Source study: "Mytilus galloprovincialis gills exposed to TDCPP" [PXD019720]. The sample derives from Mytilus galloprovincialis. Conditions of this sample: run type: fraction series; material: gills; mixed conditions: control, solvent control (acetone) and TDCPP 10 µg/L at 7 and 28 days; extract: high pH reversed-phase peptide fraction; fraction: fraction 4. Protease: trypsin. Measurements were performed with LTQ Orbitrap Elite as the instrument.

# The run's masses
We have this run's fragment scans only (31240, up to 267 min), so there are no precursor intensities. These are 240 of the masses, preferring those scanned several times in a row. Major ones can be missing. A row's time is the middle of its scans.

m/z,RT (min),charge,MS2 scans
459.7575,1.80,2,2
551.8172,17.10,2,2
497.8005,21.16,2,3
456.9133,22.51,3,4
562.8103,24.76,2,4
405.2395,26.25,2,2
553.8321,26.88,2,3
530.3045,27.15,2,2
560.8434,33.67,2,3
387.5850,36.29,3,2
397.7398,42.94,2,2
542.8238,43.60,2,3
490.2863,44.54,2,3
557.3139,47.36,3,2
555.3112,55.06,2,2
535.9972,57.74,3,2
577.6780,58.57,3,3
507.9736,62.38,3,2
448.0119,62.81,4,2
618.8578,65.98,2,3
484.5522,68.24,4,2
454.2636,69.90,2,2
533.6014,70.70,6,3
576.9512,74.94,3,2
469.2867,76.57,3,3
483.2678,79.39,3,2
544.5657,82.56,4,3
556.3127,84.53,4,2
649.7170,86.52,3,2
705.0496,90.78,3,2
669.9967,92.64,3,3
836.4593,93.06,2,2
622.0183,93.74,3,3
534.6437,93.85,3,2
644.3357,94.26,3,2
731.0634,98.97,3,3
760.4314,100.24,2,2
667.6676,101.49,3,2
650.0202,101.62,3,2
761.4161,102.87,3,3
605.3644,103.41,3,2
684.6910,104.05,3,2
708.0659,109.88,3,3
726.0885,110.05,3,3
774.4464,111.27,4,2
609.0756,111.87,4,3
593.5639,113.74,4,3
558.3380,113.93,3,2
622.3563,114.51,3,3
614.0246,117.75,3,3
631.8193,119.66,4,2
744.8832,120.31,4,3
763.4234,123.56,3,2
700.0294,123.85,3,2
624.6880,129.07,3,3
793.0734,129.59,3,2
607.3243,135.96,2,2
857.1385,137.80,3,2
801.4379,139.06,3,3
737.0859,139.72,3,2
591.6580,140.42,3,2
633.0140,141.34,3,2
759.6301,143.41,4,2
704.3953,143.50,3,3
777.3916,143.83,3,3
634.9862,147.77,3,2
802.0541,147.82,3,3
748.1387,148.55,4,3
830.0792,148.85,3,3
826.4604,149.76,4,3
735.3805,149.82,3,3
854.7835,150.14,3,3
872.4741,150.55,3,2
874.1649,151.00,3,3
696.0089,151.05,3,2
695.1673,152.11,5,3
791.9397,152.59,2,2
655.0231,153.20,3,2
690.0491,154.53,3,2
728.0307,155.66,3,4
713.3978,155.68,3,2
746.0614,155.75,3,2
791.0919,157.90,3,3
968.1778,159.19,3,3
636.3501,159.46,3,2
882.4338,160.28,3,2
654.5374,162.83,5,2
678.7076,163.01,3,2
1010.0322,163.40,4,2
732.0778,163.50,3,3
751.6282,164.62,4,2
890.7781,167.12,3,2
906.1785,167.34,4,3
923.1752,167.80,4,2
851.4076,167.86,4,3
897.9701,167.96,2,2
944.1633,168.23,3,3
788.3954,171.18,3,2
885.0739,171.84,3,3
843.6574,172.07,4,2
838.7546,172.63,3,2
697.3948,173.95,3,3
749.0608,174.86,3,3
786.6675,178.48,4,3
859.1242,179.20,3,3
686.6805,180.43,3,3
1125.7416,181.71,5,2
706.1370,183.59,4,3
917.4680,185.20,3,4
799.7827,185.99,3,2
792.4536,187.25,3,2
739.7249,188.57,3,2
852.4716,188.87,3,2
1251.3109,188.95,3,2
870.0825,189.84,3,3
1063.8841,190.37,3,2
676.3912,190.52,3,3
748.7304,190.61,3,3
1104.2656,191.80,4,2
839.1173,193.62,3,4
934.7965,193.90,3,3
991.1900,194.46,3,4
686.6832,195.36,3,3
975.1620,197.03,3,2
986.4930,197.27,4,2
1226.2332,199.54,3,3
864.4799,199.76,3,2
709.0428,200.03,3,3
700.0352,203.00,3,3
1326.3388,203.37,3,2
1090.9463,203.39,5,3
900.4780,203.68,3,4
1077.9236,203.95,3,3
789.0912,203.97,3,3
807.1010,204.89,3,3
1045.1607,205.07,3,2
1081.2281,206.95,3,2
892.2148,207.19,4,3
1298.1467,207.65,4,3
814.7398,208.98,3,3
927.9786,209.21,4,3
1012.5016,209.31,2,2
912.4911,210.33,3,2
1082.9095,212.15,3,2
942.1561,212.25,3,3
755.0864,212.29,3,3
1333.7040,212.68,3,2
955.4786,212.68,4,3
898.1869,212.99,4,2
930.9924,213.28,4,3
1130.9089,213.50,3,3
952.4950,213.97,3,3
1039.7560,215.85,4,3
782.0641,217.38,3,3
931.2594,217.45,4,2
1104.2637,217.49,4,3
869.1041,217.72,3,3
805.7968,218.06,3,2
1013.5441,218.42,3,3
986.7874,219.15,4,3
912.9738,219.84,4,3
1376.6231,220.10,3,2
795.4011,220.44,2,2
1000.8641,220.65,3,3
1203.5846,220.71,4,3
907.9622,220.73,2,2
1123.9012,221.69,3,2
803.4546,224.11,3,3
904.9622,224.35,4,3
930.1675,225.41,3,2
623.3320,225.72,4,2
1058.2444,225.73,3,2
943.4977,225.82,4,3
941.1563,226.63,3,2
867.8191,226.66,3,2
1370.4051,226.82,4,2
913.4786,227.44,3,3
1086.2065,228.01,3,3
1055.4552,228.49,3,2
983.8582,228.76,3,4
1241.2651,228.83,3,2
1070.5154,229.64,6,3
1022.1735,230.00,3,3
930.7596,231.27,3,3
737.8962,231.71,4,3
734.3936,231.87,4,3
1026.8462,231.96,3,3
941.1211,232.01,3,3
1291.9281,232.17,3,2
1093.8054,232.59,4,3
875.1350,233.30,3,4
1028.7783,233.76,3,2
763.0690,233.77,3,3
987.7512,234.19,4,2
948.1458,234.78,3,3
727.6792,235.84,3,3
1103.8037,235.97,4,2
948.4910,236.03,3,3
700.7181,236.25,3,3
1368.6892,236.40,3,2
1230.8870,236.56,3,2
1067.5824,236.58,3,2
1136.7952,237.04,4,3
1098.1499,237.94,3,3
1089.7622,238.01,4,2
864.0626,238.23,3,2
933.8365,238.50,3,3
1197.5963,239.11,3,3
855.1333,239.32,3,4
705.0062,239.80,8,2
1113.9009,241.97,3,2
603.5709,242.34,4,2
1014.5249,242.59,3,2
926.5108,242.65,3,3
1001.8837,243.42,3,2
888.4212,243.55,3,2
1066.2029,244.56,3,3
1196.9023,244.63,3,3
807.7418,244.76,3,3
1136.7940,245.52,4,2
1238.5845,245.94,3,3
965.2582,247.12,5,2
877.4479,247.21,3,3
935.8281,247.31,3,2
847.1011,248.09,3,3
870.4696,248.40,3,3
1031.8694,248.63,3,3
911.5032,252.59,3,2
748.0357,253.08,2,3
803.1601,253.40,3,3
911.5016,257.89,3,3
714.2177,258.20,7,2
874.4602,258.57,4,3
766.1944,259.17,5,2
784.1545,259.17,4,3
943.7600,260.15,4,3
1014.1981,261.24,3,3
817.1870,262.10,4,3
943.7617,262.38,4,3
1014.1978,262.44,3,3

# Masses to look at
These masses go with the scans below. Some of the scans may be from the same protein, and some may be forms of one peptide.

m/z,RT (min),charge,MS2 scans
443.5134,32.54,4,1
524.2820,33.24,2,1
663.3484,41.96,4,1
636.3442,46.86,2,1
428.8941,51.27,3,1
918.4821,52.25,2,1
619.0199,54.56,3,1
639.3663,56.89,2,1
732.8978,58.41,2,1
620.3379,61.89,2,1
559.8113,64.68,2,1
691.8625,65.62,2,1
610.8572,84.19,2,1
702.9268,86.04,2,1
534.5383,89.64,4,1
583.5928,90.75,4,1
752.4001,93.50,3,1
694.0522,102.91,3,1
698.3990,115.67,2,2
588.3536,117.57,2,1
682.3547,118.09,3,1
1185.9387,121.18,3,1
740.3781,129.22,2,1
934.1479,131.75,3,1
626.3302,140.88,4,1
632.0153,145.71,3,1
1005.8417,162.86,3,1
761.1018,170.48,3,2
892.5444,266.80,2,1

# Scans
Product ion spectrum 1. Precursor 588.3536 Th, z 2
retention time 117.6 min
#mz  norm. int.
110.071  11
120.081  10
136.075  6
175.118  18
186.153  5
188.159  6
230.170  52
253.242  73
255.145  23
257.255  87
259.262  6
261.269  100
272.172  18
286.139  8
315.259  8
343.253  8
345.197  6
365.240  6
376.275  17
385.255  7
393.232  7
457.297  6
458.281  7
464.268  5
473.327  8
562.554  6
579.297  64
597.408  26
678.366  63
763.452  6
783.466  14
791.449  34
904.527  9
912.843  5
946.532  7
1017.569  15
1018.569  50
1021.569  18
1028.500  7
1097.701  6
Peptide candidates:
* [+229.1629]-YADVIIPR: 99%
Assignments: 136.08 is immonium Y, 175.12 is y1, 230.17 is intact tag, 255.15 is y2-NH3, 272.17 is y2, 286.14 is int ADV, 365.24 is a1, 385.26 is y3, 393.23 is b1, 464.27 is b2, 579.30 is b3, 597.41 is y5, 678.37 is b4, 763.45 is a5, 783.47 is y7, 791.45 is b5, 904.53 is b6

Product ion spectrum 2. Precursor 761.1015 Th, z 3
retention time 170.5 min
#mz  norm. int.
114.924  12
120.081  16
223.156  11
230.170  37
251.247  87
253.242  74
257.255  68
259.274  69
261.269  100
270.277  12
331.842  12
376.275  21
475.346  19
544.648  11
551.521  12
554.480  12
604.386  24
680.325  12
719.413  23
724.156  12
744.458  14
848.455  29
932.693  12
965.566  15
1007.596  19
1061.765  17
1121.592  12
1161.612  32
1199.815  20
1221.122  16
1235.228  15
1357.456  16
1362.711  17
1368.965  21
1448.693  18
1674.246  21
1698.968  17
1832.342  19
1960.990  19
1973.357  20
Peptide candidates:
* [+229.1629]-GYK[+229.1629]EALEAIEDEVK[+229.1629]: 99%
Assignments: 230.17 is intact tag, 376.28 is y1, 475.35 is y2, 604.39 is y3, 719.41 is y4, 848.46 is y5, 1007.60 is b5, 1161.61 is y8

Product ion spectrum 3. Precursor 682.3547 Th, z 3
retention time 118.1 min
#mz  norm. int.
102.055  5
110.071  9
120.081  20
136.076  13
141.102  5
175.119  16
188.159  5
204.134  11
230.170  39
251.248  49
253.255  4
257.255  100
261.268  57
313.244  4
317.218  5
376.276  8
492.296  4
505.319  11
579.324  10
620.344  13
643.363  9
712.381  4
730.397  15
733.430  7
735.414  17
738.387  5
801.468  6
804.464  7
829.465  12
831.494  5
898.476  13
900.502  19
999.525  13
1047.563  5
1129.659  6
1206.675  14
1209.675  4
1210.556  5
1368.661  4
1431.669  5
Peptide candidates:
* [+229.1629]-LDRESSETYGVSVFAR: 90%
Assignments: 102.06 is immonium E, 120.08 is immonium F, 136.08 is immonium Y, 175.12 is y1, 230.17 is intact tag, 492.30 is y4, 579.32 is y5, 735.41 is y7, 898.48 is y8, 999.53 is y9, 1431.67 is y13

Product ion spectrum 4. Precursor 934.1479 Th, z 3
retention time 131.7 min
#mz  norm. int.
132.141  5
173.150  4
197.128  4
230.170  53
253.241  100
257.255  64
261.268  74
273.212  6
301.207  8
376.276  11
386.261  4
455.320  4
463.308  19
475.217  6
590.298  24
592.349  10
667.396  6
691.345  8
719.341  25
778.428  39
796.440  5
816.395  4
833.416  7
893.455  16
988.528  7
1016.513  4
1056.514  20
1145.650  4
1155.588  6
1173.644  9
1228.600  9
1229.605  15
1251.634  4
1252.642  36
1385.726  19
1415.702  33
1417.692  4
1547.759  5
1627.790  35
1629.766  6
Peptide candidates:
* [+229.1629]-ASSDEPK[+229.1629]PDYPVYDWESK[+229.1629]: 99%
Assignments: 197.13 is int PV, 230.17 is intact tag, 273.21 is a1, 301.21 is b1, 376.28 is y1, 455.32 is int PK[+229.1629], 463.31 is y2, 475.22 is int DYPV, 590.30 is b4, 592.35 is y3, 667.40 is int PK[+229.1629]PD, 691.35 is a5, 719.34 is b5, 778.43 is y4, 816.40 is b6, 893.46 is y5, 1056.51 is y6, 1145.65 is a7, 1155.59 is y7, 1173.64 is b7, 1252.64 is y8, 1385.73 is b9, 1415.70 is y9, 1627.79 is y11

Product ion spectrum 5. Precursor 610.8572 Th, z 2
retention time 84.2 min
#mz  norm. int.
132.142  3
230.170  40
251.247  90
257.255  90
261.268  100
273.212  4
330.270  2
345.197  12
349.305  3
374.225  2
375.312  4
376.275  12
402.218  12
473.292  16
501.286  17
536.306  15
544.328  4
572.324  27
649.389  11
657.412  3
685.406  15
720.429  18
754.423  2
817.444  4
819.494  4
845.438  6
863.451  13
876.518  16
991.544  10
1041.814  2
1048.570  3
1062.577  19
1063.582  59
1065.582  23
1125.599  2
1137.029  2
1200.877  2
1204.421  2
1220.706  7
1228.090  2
Peptide candidates:
* [+229.1629]-DGVALC[+57.0215]K[+229.1629]: 99%
Assignments: 230.17 is intact tag, 345.20 is b1, 374.23 is a2, 376.28 is y1, 402.22 is b2, 473.29 is a3, 501.29 is b3, 536.31 is y2, 544.33 is a4, 572.32 is b4, 649.39 is y3, 657.41 is a5, 685.41 is b5, 720.43 is y4, 817.44 is a6, 819.49 is y5, 845.44 is b6, 876.52 is y6, 1220.71 is precursor

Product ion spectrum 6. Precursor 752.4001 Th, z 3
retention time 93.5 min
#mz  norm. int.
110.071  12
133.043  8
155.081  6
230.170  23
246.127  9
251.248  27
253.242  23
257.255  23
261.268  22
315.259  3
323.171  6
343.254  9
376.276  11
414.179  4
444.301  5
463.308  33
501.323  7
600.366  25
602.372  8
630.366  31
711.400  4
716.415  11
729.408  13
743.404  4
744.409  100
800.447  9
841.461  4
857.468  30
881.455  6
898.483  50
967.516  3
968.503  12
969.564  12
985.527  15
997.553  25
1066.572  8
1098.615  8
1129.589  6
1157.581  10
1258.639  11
Peptide candidates:
* [+229.1629]-ITGENPGVC[+57.0215]IQGAEHSK[+229.1629]: 99%
Assignments: 110.07 is immonium H, 133.04 is immonium C(cam), 155.08 is int PG, 230.17 is intact tag, 315.26 is a1, 343.25 is b1, 376.28 is y1, 414.18 is int PGVC[+57.0215], 444.30 is b2, 463.31 is y2, 501.32 is b3, 600.37 is y3, 602.37 is a4, 630.37 is b4, 711.40 is y4-H2O, 716.42 is a5, 729.41 is y4, 744.41 is b5, 800.45 is y5, 841.46 is b6, 857.47 is y6, 881.46 is b7-NH3, 898.48 is b7, 967.52 is y7-H2O, 968.50 is y7-NH3, 985.53 is y7, 997.55 is b8, 1098.62 is y8, 1129.59 is a9, 1157.58 is b9, 1258.64 is y9

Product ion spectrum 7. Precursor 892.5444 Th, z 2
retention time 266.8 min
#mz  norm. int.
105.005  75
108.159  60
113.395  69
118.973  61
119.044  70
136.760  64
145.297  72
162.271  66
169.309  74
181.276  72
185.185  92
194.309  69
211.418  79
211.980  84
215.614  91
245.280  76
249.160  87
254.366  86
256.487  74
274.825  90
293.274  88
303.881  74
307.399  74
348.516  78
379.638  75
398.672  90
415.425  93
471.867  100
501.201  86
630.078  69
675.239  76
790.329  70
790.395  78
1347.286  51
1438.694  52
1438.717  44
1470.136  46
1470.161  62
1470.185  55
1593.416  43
Peptide candidates: no peptide assigned

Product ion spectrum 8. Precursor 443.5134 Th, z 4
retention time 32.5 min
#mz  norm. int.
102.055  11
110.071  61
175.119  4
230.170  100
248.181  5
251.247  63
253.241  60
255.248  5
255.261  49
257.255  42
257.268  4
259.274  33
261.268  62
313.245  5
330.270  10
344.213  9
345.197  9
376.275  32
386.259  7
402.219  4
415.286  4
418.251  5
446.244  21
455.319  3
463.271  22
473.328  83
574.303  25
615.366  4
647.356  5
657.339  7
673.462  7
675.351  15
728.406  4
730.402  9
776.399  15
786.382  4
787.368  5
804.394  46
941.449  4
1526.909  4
Peptide candidates:
* [+229.1629]-DTQTEHK[+229.1629]PK[+229.1629]: 99%
Assignments: 102.06 is immonium E, 110.07 is immonium H, 230.17 is intact tag, 345.20 is b1, 376.28 is y1, 418.25 is a2, 446.24 is b2, 455.32 is y2-H2O, 473.33 is y2, 574.30 is b3, 647.36 is a4, 657.34 is b4-H2O, 675.35 is b4, 776.40 is a5, 786.38 is b5-H2O, 787.37 is b5-NH3, 804.39 is b5, 941.45 is b6

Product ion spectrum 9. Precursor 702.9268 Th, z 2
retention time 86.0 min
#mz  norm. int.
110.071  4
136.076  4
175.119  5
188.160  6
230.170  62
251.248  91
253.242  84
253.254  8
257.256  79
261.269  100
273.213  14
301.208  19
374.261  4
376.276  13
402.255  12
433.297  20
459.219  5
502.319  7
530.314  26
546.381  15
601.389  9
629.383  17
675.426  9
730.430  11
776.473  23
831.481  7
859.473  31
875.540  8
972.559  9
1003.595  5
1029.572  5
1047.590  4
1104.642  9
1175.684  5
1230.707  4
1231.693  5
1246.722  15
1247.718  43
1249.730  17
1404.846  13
Peptide candidates:
* [+229.1629]-ATQVTEIGK[+229.1629]: 99%
Assignments: 230.17 is intact tag, 273.21 is a1, 301.21 is b1, 374.26 is a2, 376.28 is y1, 402.26 is b2, 433.30 is y2, 502.32 is a3, 530.31 is b3, 546.38 is y3, 601.39 is a4, 629.38 is b4, 675.43 is y4, 730.43 is b5, 776.47 is y5, 831.48 is a6, 859.47 is b6, 875.54 is y6, 972.56 is b7, 1003.60 is y7, 1029.57 is b8, 1104.64 is y8, 1404.85 is precursor

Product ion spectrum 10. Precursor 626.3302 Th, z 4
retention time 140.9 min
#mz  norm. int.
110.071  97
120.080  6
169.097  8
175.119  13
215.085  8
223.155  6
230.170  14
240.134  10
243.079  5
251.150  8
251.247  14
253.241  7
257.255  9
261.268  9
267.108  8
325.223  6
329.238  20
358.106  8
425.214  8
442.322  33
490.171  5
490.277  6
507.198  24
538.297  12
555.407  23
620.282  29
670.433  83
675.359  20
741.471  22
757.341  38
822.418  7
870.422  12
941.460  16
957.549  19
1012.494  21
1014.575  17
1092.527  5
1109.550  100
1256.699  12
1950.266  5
Peptide candidates:
* [+229.1629]-VLLDATDGLEHPAAIHIC[+57.0215]GDR: 99%
Assignments: 110.07 is immonium H, 169.10 is int PA, 175.12 is y1, 223.16 is int IH-CO, 230.17 is intact tag, 240.13 is int PAA, 251.15 is int IH, 267.11 is int EH, 329.24 is b1, 442.32 is b2, 490.17 is y4-NH3, 490.28 is int PAAIH, 507.20 is y4, 555.41 is b3, 620.28 is y5, 670.43 is b4, 741.47 is b5, 757.34 is y6, 870.42 is y7, 941.46 is y8, 957.55 is b7, 1012.49 is y9, 1014.58 is b8, 1092.53 is y10-NH3, 1109.55 is y10, 1256.70 is b10

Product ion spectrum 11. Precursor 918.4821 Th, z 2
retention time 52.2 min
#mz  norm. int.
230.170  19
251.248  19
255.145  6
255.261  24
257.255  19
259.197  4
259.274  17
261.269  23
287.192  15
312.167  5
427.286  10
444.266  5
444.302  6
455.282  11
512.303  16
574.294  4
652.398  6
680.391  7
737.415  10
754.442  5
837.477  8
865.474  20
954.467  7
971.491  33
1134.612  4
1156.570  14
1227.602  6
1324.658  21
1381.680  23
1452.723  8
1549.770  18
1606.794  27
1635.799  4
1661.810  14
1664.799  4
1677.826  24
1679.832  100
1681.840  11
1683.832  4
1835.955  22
Peptide candidates:
* [+229.1629]-GPAGPAGQP[+15.9949]GVQGTSGPR: 70%
Assignments: 230.17 is intact tag, 255.15 is y2-NH3, 259.20 is a1, 287.19 is b1, 312.17 is y3-NH3, 427.29 is a3, 455.28 is b3, 512.30 is b4, 574.29 is y6, 652.40 is a6, 680.39 is b6, 737.42 is b7, 837.48 is a8, 865.47 is b8, 954.47 is y10-NH3, 971.49 is y10, 1134.61 is b11, 1156.57 is y12, 1227.60 is y13, 1324.66 is y14, 1381.68 is y15, 1452.72 is y16, 1549.77 is y17, 1835.96 is precursor

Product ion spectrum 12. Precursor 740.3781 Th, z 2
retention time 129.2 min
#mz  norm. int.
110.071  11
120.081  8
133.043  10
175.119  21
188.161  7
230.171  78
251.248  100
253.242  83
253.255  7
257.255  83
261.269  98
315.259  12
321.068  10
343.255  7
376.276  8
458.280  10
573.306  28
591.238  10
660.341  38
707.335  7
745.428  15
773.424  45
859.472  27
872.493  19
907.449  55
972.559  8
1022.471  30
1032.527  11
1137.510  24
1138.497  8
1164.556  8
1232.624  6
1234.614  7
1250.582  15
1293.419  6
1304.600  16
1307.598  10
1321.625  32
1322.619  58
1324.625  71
Peptide candidates:
* [+229.1629]-IDDSIVC[+57.0215]C[+57.0215]IR: 99%
Assignments: 133.04 is immonium C(cam), 175.12 is y1, 230.17 is intact tag, 315.26 is a1, 343.26 is b1, 458.28 is b2, 573.31 is b3, 591.24 is y4-NH3, 660.34 is b4, 707.34 is y5, 745.43 is a5, 773.42 is b5, 872.49 is b6, 907.45 is y7, 1022.47 is y8, 1032.53 is b7, 1137.51 is y9

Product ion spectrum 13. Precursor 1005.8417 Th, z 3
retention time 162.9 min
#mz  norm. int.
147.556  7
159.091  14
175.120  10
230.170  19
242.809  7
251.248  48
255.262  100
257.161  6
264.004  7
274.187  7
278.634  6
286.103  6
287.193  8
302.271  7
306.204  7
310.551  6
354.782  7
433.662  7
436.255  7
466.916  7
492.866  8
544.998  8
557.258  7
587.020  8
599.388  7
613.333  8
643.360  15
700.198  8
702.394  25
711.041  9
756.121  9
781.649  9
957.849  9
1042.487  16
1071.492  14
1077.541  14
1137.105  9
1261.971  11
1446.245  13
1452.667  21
Peptide candidates:
* [+229.1629]-GIQDYGVDK[+229.1629]ESEFQSGDLWEVR: 90%
Assignments: 159.09 is immonium W, 175.12 is y1, 230.17 is intact tag, 257.16 is y2-NH3, 274.19 is y2, 287.19 is b1, 643.36 is b4, 702.39 is y5, 1077.54 is b8, 1452.67 is y12

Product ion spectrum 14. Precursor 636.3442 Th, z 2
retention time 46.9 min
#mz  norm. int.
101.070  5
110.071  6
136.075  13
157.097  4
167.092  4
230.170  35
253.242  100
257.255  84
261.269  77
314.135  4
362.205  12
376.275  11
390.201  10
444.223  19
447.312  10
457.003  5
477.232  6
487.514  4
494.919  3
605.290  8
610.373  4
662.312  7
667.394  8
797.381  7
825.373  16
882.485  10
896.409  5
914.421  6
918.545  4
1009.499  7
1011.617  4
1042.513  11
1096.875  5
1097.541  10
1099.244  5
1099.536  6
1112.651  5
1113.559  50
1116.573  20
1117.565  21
Peptide candidates:
* [+229.1629]-C[+57.0215]SQGYAK[+229.1629]: 99%
Assignments: 101.07 is immonium Q, 136.08 is immonium Y, 230.17 is intact tag, 362.21 is a1, 376.28 is y1, 390.20 is b1, 447.31 is y2, 477.23 is b2, 605.29 is b3, 610.37 is y3, 662.31 is b4, 667.39 is y4, 797.38 is a5, 825.37 is b5, 882.49 is y6, 896.41 is b6

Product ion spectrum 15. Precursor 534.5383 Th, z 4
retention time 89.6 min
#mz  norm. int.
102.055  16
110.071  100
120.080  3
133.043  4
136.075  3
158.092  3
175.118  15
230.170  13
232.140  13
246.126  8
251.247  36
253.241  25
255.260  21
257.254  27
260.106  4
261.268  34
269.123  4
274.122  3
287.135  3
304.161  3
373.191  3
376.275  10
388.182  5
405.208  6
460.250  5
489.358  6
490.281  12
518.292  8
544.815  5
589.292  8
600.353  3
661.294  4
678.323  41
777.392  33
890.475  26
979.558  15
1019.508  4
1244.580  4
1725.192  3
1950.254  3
Peptide candidates:
* [+229.1629]-K[+229.1629]DYNHELVC[+57.0215]ITER: 99%
Assignments: 102.06 is immonium E, 110.07 is immonium H, 133.04 is immonium C(cam), 136.08 is immonium Y, 158.09 is y1-NH3, 175.12 is y1, 230.17 is intact tag, 246.13 is int C[+57.0215]I-CO, 260.11 is int VC[+57.0215], 274.12 is int C[+57.0215]I, 287.14 is y2-NH3, 304.16 is y2, 373.19 is int LVC[+57.0215], 388.18 is y3-NH3, 405.21 is y3, 490.28 is b4²⁺, 518.29 is y4, 661.29 is y5-NH3, 678.32 is y5, 777.39 is y6, 890.48 is y7, 979.56 is b4, 1019.51 is y8

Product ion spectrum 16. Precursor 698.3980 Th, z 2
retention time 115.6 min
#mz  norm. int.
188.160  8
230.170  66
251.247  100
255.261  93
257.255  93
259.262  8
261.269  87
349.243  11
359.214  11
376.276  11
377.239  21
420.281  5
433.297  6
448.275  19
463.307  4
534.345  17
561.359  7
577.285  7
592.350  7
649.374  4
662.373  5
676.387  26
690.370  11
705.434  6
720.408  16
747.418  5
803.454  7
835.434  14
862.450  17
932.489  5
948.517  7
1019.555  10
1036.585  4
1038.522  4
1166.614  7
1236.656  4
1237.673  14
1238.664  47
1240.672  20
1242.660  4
Peptide candidates:
* [+229.1629]-FAIDADTGK[+229.1629]: 99%
Assignments: 230.17 is intact tag, 349.24 is a1, 376.28 is y1, 377.24 is b1, 420.28 is a2, 433.30 is y2, 448.28 is b2, 534.35 is y3, 561.36 is b3, 649.37 is y4, 676.39 is b4, 720.41 is y5, 747.42 is b5, 835.43 is y6, 862.45 is b6, 948.52 is y7, 1019.56 is y8

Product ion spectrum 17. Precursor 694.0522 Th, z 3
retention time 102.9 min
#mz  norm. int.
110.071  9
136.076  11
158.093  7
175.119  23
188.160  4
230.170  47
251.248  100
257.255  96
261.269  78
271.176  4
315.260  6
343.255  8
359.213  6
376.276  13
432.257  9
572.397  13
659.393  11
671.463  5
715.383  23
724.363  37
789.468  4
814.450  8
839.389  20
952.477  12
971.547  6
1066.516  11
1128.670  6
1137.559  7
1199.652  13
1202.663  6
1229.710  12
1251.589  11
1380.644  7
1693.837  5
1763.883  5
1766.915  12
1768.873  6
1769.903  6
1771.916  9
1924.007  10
Peptide candidates:
* [+229.1629]-LK[+229.1629]ENANIDYESGLR: 99%
Assignments: 136.08 is immonium Y, 158.09 is y1-NH3, 175.12 is y1, 230.17 is intact tag, 271.18 is y2-NH3, 315.26 is a1, 343.26 is b1, 432.26 is y4, 724.36 is y6, 839.39 is y7, 952.48 is y8, 1066.52 is y9, 1128.67 is b6, 1137.56 is y10, 1251.59 is y11, 1380.64 is y12

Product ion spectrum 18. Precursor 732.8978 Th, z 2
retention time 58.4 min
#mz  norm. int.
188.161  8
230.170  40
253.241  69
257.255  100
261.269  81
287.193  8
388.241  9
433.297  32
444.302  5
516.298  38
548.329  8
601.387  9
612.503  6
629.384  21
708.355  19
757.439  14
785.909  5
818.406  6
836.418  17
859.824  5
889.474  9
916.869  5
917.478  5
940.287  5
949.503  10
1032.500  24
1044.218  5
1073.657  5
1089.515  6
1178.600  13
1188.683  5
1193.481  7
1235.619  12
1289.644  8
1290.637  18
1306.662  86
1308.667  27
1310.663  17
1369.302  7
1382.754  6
Peptide candidates:
* [+229.1629]-GTQIQC[+57.0215]DGK[+229.1629]: 99%
Assignments: 230.17 is intact tag, 287.19 is b1, 388.24 is b2, 433.30 is y2, 516.30 is b3, 548.33 is y3, 601.39 is a4, 629.38 is b4, 708.36 is y4, 757.44 is b5, 818.41 is y5-H2O, 836.42 is y5, 889.47 is a6, 917.48 is b6, 949.50 is y6, 1032.50 is b7, 1089.52 is b8, 1178.60 is y8

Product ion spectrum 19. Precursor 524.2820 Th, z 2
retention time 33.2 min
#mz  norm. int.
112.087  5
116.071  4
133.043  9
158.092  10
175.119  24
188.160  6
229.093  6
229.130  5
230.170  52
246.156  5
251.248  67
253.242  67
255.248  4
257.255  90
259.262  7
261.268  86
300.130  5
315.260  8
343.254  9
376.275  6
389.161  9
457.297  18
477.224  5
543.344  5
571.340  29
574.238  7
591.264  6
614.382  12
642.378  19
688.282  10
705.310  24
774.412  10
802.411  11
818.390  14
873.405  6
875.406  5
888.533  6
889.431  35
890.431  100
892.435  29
Peptide candidates:
* [+229.1629]-INNAC[+57.0215]AR: 99%
Assignments: 112.09 is immonium R-NH3, 133.04 is immonium C(cam), 158.09 is y1-NH3, 175.12 is y1, 229.13 is y2-NH3, 230.17 is intact tag, 246.16 is y2, 300.13 is int NNA, 315.26 is a1, 343.25 is b1, 389.16 is y3-NH3, 457.30 is b2, 477.22 is y4, 543.34 is a3, 571.34 is b3, 574.24 is y5-NH3, 591.26 is y5, 614.38 is a4, 642.38 is b4, 688.28 is y6-NH3, 705.31 is y6, 774.41 is a5, 802.41 is b5

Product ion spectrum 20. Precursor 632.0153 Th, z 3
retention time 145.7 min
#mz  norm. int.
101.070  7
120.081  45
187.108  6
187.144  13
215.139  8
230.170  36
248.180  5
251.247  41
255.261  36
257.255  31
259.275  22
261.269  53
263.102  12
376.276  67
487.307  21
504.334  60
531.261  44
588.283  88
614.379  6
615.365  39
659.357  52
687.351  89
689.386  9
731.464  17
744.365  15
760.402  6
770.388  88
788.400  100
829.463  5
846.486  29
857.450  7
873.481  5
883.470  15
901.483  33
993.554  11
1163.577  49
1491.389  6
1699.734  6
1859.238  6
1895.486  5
Peptide candidates:
* [+229.1629]-DADGVTLFDVQQK[+229.1629]: 99%
Assignments: 101.07 is immonium Q, 120.08 is immonium F, 187.14 is int TL-CO, 215.14 is int TL, 230.17 is intact tag, 263.10 is int FD, 376.28 is y1, 487.31 is y2-NH3, 504.33 is y2, 531.26 is b3, 588.28 is b4, 614.38 is y3-H2O, 615.37 is y3-NH3, 659.36 is a5, 687.35 is b5, 731.46 is y4, 760.40 is a6, 770.39 is b6-H2O, 788.40 is b6, 829.46 is y5-NH3, 846.49 is y5, 883.47 is b7-H2O, 901.48 is b7, 993.55 is y6, 1163.58 is b9

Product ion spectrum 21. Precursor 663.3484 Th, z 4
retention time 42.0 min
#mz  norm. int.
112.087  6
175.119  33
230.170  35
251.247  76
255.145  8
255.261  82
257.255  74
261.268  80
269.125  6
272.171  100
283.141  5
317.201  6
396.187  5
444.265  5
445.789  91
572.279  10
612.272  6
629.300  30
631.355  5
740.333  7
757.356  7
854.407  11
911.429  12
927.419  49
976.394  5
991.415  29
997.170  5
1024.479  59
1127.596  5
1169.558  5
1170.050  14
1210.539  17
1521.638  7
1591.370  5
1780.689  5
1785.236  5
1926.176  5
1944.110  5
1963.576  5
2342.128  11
Peptide candidates:
* [+229.1629]-SGK[+229.1629]PGQVGDRGEP[+15.9949]GPQGPNGER: 40%
Assignments: 112.09 is immonium R-NH3, 175.12 is y1, 230.17 is intact tag, 269.13 is int GPN, 283.14 is int PGQ, 317.20 is b1, 396.19 is int P[+15.9949]GPQ, 572.28 is y5, 612.27 is y6-NH3, 629.30 is y6, 740.33 is y7-NH3, 757.36 is y7, 854.41 is y8, 911.43 is y9, 1024.48 is y10, 1210.54 is y12

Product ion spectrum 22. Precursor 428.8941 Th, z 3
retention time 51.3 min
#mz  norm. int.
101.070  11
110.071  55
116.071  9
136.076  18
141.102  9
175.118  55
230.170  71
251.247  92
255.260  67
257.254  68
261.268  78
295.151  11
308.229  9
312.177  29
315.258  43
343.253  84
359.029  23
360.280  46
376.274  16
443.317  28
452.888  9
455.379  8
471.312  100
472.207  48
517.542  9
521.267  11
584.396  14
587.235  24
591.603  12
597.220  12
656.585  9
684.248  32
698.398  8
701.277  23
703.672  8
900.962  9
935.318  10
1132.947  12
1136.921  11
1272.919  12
Peptide candidates:
* [+229.1629]-LQLNDC[+57.0215]HR: 99%
Assignments: 101.07 is immonium Q, 110.07 is immonium H, 175.12 is y1, 230.17 is intact tag, 295.15 is y2-NH3, 312.18 is y2, 315.26 is a1, 343.25 is b1, 443.32 is a2, 471.31 is b2, 472.21 is y3, 584.40 is b3, 587.24 is y4, 684.25 is y5-NH3, 701.28 is y5

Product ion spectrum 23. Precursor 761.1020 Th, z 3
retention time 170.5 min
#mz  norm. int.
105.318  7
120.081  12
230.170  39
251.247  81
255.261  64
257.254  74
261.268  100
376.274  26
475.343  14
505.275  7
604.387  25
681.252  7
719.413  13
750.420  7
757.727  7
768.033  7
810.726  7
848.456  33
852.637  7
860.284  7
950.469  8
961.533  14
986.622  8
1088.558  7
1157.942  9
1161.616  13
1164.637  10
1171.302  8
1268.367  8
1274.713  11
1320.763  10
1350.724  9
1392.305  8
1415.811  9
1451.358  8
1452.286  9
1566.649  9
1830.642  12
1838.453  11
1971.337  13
The same precursor as scan 2 and at about the same time. The peaks in common include scan 2's y1, y2, y3, y4, y5 and y8.
Peptide candidates:
* [+229.1629]-GYK[+229.1629]EALEAIEDEVK[+229.1629]: 99%
Assignments: 230.17 is intact tag, 376.27 is y1, 475.34 is y2, 604.39 is y3, 719.41 is y4, 848.46 is y5, 961.53 is y6, 1161.62 is y8, 1274.71 is y9, 1320.76 is b8, 1415.81 is b9-H2O

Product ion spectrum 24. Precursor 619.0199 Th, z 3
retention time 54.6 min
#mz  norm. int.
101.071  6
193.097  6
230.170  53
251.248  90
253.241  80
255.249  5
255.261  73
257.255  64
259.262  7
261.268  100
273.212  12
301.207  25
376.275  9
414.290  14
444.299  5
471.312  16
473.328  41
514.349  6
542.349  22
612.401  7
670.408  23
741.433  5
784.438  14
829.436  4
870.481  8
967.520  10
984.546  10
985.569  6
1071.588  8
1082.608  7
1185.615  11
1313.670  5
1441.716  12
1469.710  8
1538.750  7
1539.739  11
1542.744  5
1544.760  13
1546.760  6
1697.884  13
Peptide candidates:
* [+229.1629]-AIGAQNSPEERPK[+229.1629]: 99%
Assignments: 101.07 is immonium Q, 230.17 is intact tag, 273.21 is a1, 301.21 is b1, 376.28 is y1, 414.29 is b2, 471.31 is b3, 473.33 is y2, 542.35 is b4, 612.40 is y3-NH3, 670.41 is b5, 870.48 is y5-NH3, 1071.59 is y7

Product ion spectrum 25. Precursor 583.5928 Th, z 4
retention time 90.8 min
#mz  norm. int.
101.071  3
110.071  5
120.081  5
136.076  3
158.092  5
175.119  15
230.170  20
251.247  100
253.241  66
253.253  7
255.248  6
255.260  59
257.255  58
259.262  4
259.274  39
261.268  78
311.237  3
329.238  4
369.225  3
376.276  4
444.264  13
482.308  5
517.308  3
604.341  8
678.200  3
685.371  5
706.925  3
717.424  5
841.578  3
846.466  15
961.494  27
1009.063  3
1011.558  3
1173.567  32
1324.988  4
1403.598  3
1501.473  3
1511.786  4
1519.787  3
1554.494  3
Peptide candidates:
* [+229.1629]-VDK[+229.1629]K[+229.1629]PDDELSLQTR: 99%
Assignments: 101.07 is immonium Q, 158.09 is y1-NH3, 175.12 is y1, 230.17 is intact tag, 329.24 is b1, 444.26 is b2, 517.31 is y4, 604.34 is y5, 717.42 is y6, 846.47 is y7, 961.49 is y8, 1173.57 is y10

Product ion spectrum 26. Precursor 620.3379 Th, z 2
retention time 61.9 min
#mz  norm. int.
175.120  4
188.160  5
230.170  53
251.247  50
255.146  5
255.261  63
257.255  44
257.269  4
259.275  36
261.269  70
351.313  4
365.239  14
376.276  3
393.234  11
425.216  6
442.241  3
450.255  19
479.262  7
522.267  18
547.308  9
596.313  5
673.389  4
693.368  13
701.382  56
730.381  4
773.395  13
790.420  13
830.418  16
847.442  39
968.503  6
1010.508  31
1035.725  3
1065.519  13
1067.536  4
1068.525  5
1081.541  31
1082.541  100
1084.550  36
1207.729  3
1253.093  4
Peptide candidates:
* [+229.1629]-YGPPGPP[+15.9949]GPR: 75%
Assignments: 175.12 is y1, 230.17 is intact tag, 255.15 is y2-NH3, 365.24 is a1, 393.23 is b1, 425.22 is y4-NH3, 442.24 is y4, 450.26 is b2, 522.27 is y5-NH3, 547.31 is b3, 596.31 is y6, 673.39 is a5, 693.37 is y7, 701.38 is b5, 773.40 is y8-NH3, 790.42 is y8, 830.42 is y9-NH3, 847.44 is y9, 968.50 is b8

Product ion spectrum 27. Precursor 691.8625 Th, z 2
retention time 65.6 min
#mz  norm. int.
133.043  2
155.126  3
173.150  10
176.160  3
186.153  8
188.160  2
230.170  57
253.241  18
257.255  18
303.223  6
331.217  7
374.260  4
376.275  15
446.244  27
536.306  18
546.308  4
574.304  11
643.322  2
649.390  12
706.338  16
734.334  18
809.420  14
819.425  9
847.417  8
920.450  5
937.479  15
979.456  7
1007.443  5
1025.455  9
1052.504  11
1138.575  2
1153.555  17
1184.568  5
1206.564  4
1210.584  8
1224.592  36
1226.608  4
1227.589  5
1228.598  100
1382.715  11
Peptide candidates:
* [+229.1629]-TDQC[+57.0215]LC[+57.0215]K[+229.1629]: 99%
Assignments: 133.04 is immonium C(cam), 230.17 is intact tag, 303.22 is a1, 331.22 is b1, 376.28 is y1, 446.24 is b2, 536.31 is y2, 546.31 is a3, 574.30 is b3, 649.39 is y3, 706.34 is a4, 734.33 is b4, 809.42 is y4, 819.43 is a5, 847.42 is b5, 920.45 is y5-NH3, 937.48 is y5, 979.46 is a6, 1007.44 is b6, 1052.50 is y6, 1382.72 is precursor

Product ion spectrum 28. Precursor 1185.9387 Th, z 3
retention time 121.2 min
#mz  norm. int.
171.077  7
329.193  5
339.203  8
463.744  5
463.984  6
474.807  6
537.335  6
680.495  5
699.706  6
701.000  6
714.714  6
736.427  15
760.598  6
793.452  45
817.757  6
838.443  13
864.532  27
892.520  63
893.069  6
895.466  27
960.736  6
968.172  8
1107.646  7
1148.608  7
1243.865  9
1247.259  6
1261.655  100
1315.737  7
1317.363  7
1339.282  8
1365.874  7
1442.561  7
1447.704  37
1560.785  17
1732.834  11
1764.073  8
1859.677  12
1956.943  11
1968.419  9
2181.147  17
Peptide candidates:
* [+229.1629]-GHLGAAGVP[+15.9949]GPVGPEGPQGDIGEP[+15.9949]GPVGPP[+15.9949]GELGPR: 35%
Assignments: 171.08 is int P[+15.9949]G, 329.19 is y3, 537.34 is b3, 736.43 is b6, 793.45 is b7, 838.44 is y8, 892.52 is b8, 895.47 is y9, 1148.61 is y12, 1261.66 is y13, 1315.74 is b13, 1447.70 is y15, 1732.83 is y18

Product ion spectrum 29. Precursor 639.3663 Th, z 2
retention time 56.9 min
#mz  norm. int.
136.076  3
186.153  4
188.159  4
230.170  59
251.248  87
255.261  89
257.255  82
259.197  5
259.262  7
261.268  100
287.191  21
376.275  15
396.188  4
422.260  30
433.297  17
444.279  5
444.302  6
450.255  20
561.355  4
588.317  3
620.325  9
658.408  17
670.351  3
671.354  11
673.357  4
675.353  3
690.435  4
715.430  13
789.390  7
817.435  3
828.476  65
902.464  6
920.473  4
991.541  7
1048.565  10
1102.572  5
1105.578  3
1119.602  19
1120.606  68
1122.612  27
Peptide candidates:
* [+229.1629]-GYP[+15.9949]GPQGK[+229.1629]: 90%
Assignments: 136.08 is immonium Y, 230.17 is intact tag, 259.20 is a1, 287.19 is b1, 376.28 is y1, 396.19 is int P[+15.9949]GPQ, 422.26 is a2, 433.30 is y2, 450.26 is b2, 561.36 is y3, 620.33 is b4, 658.41 is y4, 715.43 is y5, 828.48 is y6, 902.46 is b7, 991.54 is y7

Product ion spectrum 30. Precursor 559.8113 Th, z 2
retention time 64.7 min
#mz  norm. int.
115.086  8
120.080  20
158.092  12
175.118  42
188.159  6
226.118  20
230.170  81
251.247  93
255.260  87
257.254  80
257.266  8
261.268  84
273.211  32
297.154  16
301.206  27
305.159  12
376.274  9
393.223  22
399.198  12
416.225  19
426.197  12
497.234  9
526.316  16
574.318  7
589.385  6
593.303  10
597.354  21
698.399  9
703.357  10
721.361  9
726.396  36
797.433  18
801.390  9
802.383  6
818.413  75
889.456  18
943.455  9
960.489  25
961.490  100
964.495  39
Peptide candidates:
* [+229.1629]-APQAEAFR: 99%
Assignments: 120.08 is immonium F, 158.09 is y1-NH3, 175.12 is y1, 230.17 is intact tag, 273.21 is a1, 297.15 is y5²⁺, 301.21 is b1, 305.16 is y2-NH3, 393.22 is y3, 426.20 is int PQAE, 497.23 is int PQAEA, 526.32 is b3, 593.30 is y5, 597.35 is b4, 698.40 is a5, 721.36 is y6, 726.40 is b5, 797.43 is b6, 801.39 is y7-NH3, 818.41 is y7

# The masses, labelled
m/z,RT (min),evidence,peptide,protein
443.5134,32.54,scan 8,[+229.1629]-DTQTEHK[+229.1629]PK[+229.1629],Hydrocephalus-inducing protein (A0A8B6ER63)
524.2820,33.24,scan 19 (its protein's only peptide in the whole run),[+229.1629]-INNAC[+57.0215]AR,Nidogen (Entactin) (A0A8B6DPC7) (rests on one peptide)
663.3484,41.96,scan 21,[+229.1629]-SGK[+229.1629]PGQVGDRGEP[+15.9949]GPQGPNGER (only a guess),"Collagen, type V/XI/XXIV/XXVII, alpha (A0A8B6G747), if the peptide is right"
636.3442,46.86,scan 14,[+229.1629]-C[+57.0215]SQGYAK[+229.1629],Protocadherin Fat 4 (A0A8B6E396)
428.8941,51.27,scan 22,[+229.1629]-LQLNDC[+57.0215]HR,Hydrocephalus-inducing protein (A0A8B6ER63)
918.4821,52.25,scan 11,[+229.1629]-GPAGPAGQP[+15.9949]GVQGTSGPR (uncertain),"Collagen, type V/XI/XXIV/XXVII, alpha (A0A8B6G747), if the peptide is right"
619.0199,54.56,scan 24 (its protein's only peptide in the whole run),[+229.1629]-AIGAQNSPEERPK[+229.1629],non-specific serine/threonine protein kinase (A0A8B6GG98) (rests on one peptide)
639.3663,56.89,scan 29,[+229.1629]-GYP[+15.9949]GPQGK[+229.1629],"Collagen, type V/XI/XXIV/XXVII, alpha (A0A8B6G747)"
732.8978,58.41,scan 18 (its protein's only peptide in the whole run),[+229.1629]-GTQIQC[+57.0215]DGK[+229.1629],Agrin (A0A8B6BVN2) (rests on one peptide)
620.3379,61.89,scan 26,[+229.1629]-YGPPGPP[+15.9949]GPR (uncertain),"Collagen, type V/XI/XXIV/XXVII, alpha (A0A8B6G747), if the peptide is right"
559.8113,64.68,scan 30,[+229.1629]-APQAEAFR,"Collagen, type V/XI/XXIV/XXVII, alpha (A0A8B6G747)"
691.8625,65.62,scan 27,[+229.1629]-TDQC[+57.0215]LC[+57.0215]K[+229.1629],EGF-like domain-containing protein (A0A8B6EBH5)
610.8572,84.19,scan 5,[+229.1629]-DGVALC[+57.0215]K[+229.1629],Transgelin-like protein-6 (A0A0K0YB42)
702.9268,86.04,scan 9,[+229.1629]-ATQVTEIGK[+229.1629],Coatomer subunit alpha (A0A8B6EAM9)
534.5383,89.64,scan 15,[+229.1629]-K[+229.1629]DYNHELVC[+57.0215]ITER,Hydrocephalus-inducing protein (A0A8B6ER63)
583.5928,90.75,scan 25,[+229.1629]-VDK[+229.1629]K[+229.1629]PDDELSLQTR,Hydrocephalus-inducing protein (A0A8B6ER63)
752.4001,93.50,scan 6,[+229.1629]-ITGENPGVC[+57.0215]IQGAEHSK[+229.1629],Protocadherin Fat 4 (A0A8B6E396)
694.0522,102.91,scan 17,[+229.1629]-LK[+229.1629]ENANIDYESGLR,Protocadherin Fat 4 (A0A8B6E396)
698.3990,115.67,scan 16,[+229.1629]-FAIDADTGK[+229.1629],Protocadherin Fat 4 (A0A8B6E396)
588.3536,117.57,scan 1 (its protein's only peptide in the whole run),[+229.1629]-YADVIIPR,uridine/cytidine kinase (A0A8B6D1P7) (rests on one peptide)
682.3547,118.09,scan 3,[+229.1629]-LDRESSETYGVSVFAR,Protocadherin Fat 4 (A0A8B6E396)
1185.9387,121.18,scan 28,[+229.1629]-GHLGAAGVP[+15.9949]GPVGPEGPQGDIGEP[+15.9949]GPVGPP[+15.9949]GELGPR (only a guess),"Collagen, type V/XI/XXIV/XXVII, alpha (A0A8B6G747), if the peptide is right"
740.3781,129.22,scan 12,[+229.1629]-IDDSIVC[+57.0215]C[+57.0215]IR,Hydrocephalus-inducing protein (A0A8B6ER63)
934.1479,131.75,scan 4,[+229.1629]-ASSDEPK[+229.1629]PDYPVYDWESK[+229.1629],Protocadherin Fat 4 (A0A8B6E396)
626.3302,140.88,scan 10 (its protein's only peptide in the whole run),[+229.1629]-VLLDATDGLEHPAAIHIC[+57.0215]GDR,TRIM56 (A0A8B6C408) (rests on one peptide)
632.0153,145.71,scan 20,[+229.1629]-DADGVTLFDVQQK[+229.1629],Coatomer subunit alpha (A0A8B6EAM9)
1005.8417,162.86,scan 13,[+229.1629]-GIQDYGVDK[+229.1629]ESEFQSGDLWEVR,a variant or close relative of Transgelin-like protein-6 (A0A0K0YB42)
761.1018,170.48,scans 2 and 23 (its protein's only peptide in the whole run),[+229.1629]-GYK[+229.1629]EALEAIEDEVK[+229.1629],PWWP domain-containing protein (A0A8B6FRZ9) (rests on one peptide)
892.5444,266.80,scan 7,no label,-

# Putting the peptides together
- Scans 3, 4, 6, 14, 16 and 17: 6 peptides of Protocadherin Fat 4 (MGAL_10B034326, A0A8B6E396). These scans cover residues 75-81, 727-742, 1262-1275, 1361-1369, 1739-1755 and 1876-1893 of its 1910 residues.
- Scans 5 and 13: 2 peptides of Transgelin-like protein-6 (A0A0K0YB42) or of its close relatives.
- Scans 8, 12, 15, 22 and 25: 5 peptides of Hydrocephalus-inducing protein (MGAL_10B001985, A0A8B6ER63). These scans cover residues 174-186, 1060-1073, 1641-1649, 2257-2264 and 2969-2978 of its 3293 residues.
- Scans 9 and 20: 2 peptides of Coatomer subunit alpha (MGAL_10B085042, A0A8B6EAM9). These scans cover residues 470-482 and 1204-1212 of its 1225 residues.
- Scans 29 and 30: 2 peptides of Collagen, type V/XI/XXIV/XXVII, alpha (MGAL_10B040765, A0A8B6G747). These scans cover residues 255-262 and 778-785 of its 1179 residues. Scans 11, 21, 26 and 28 may belong here too.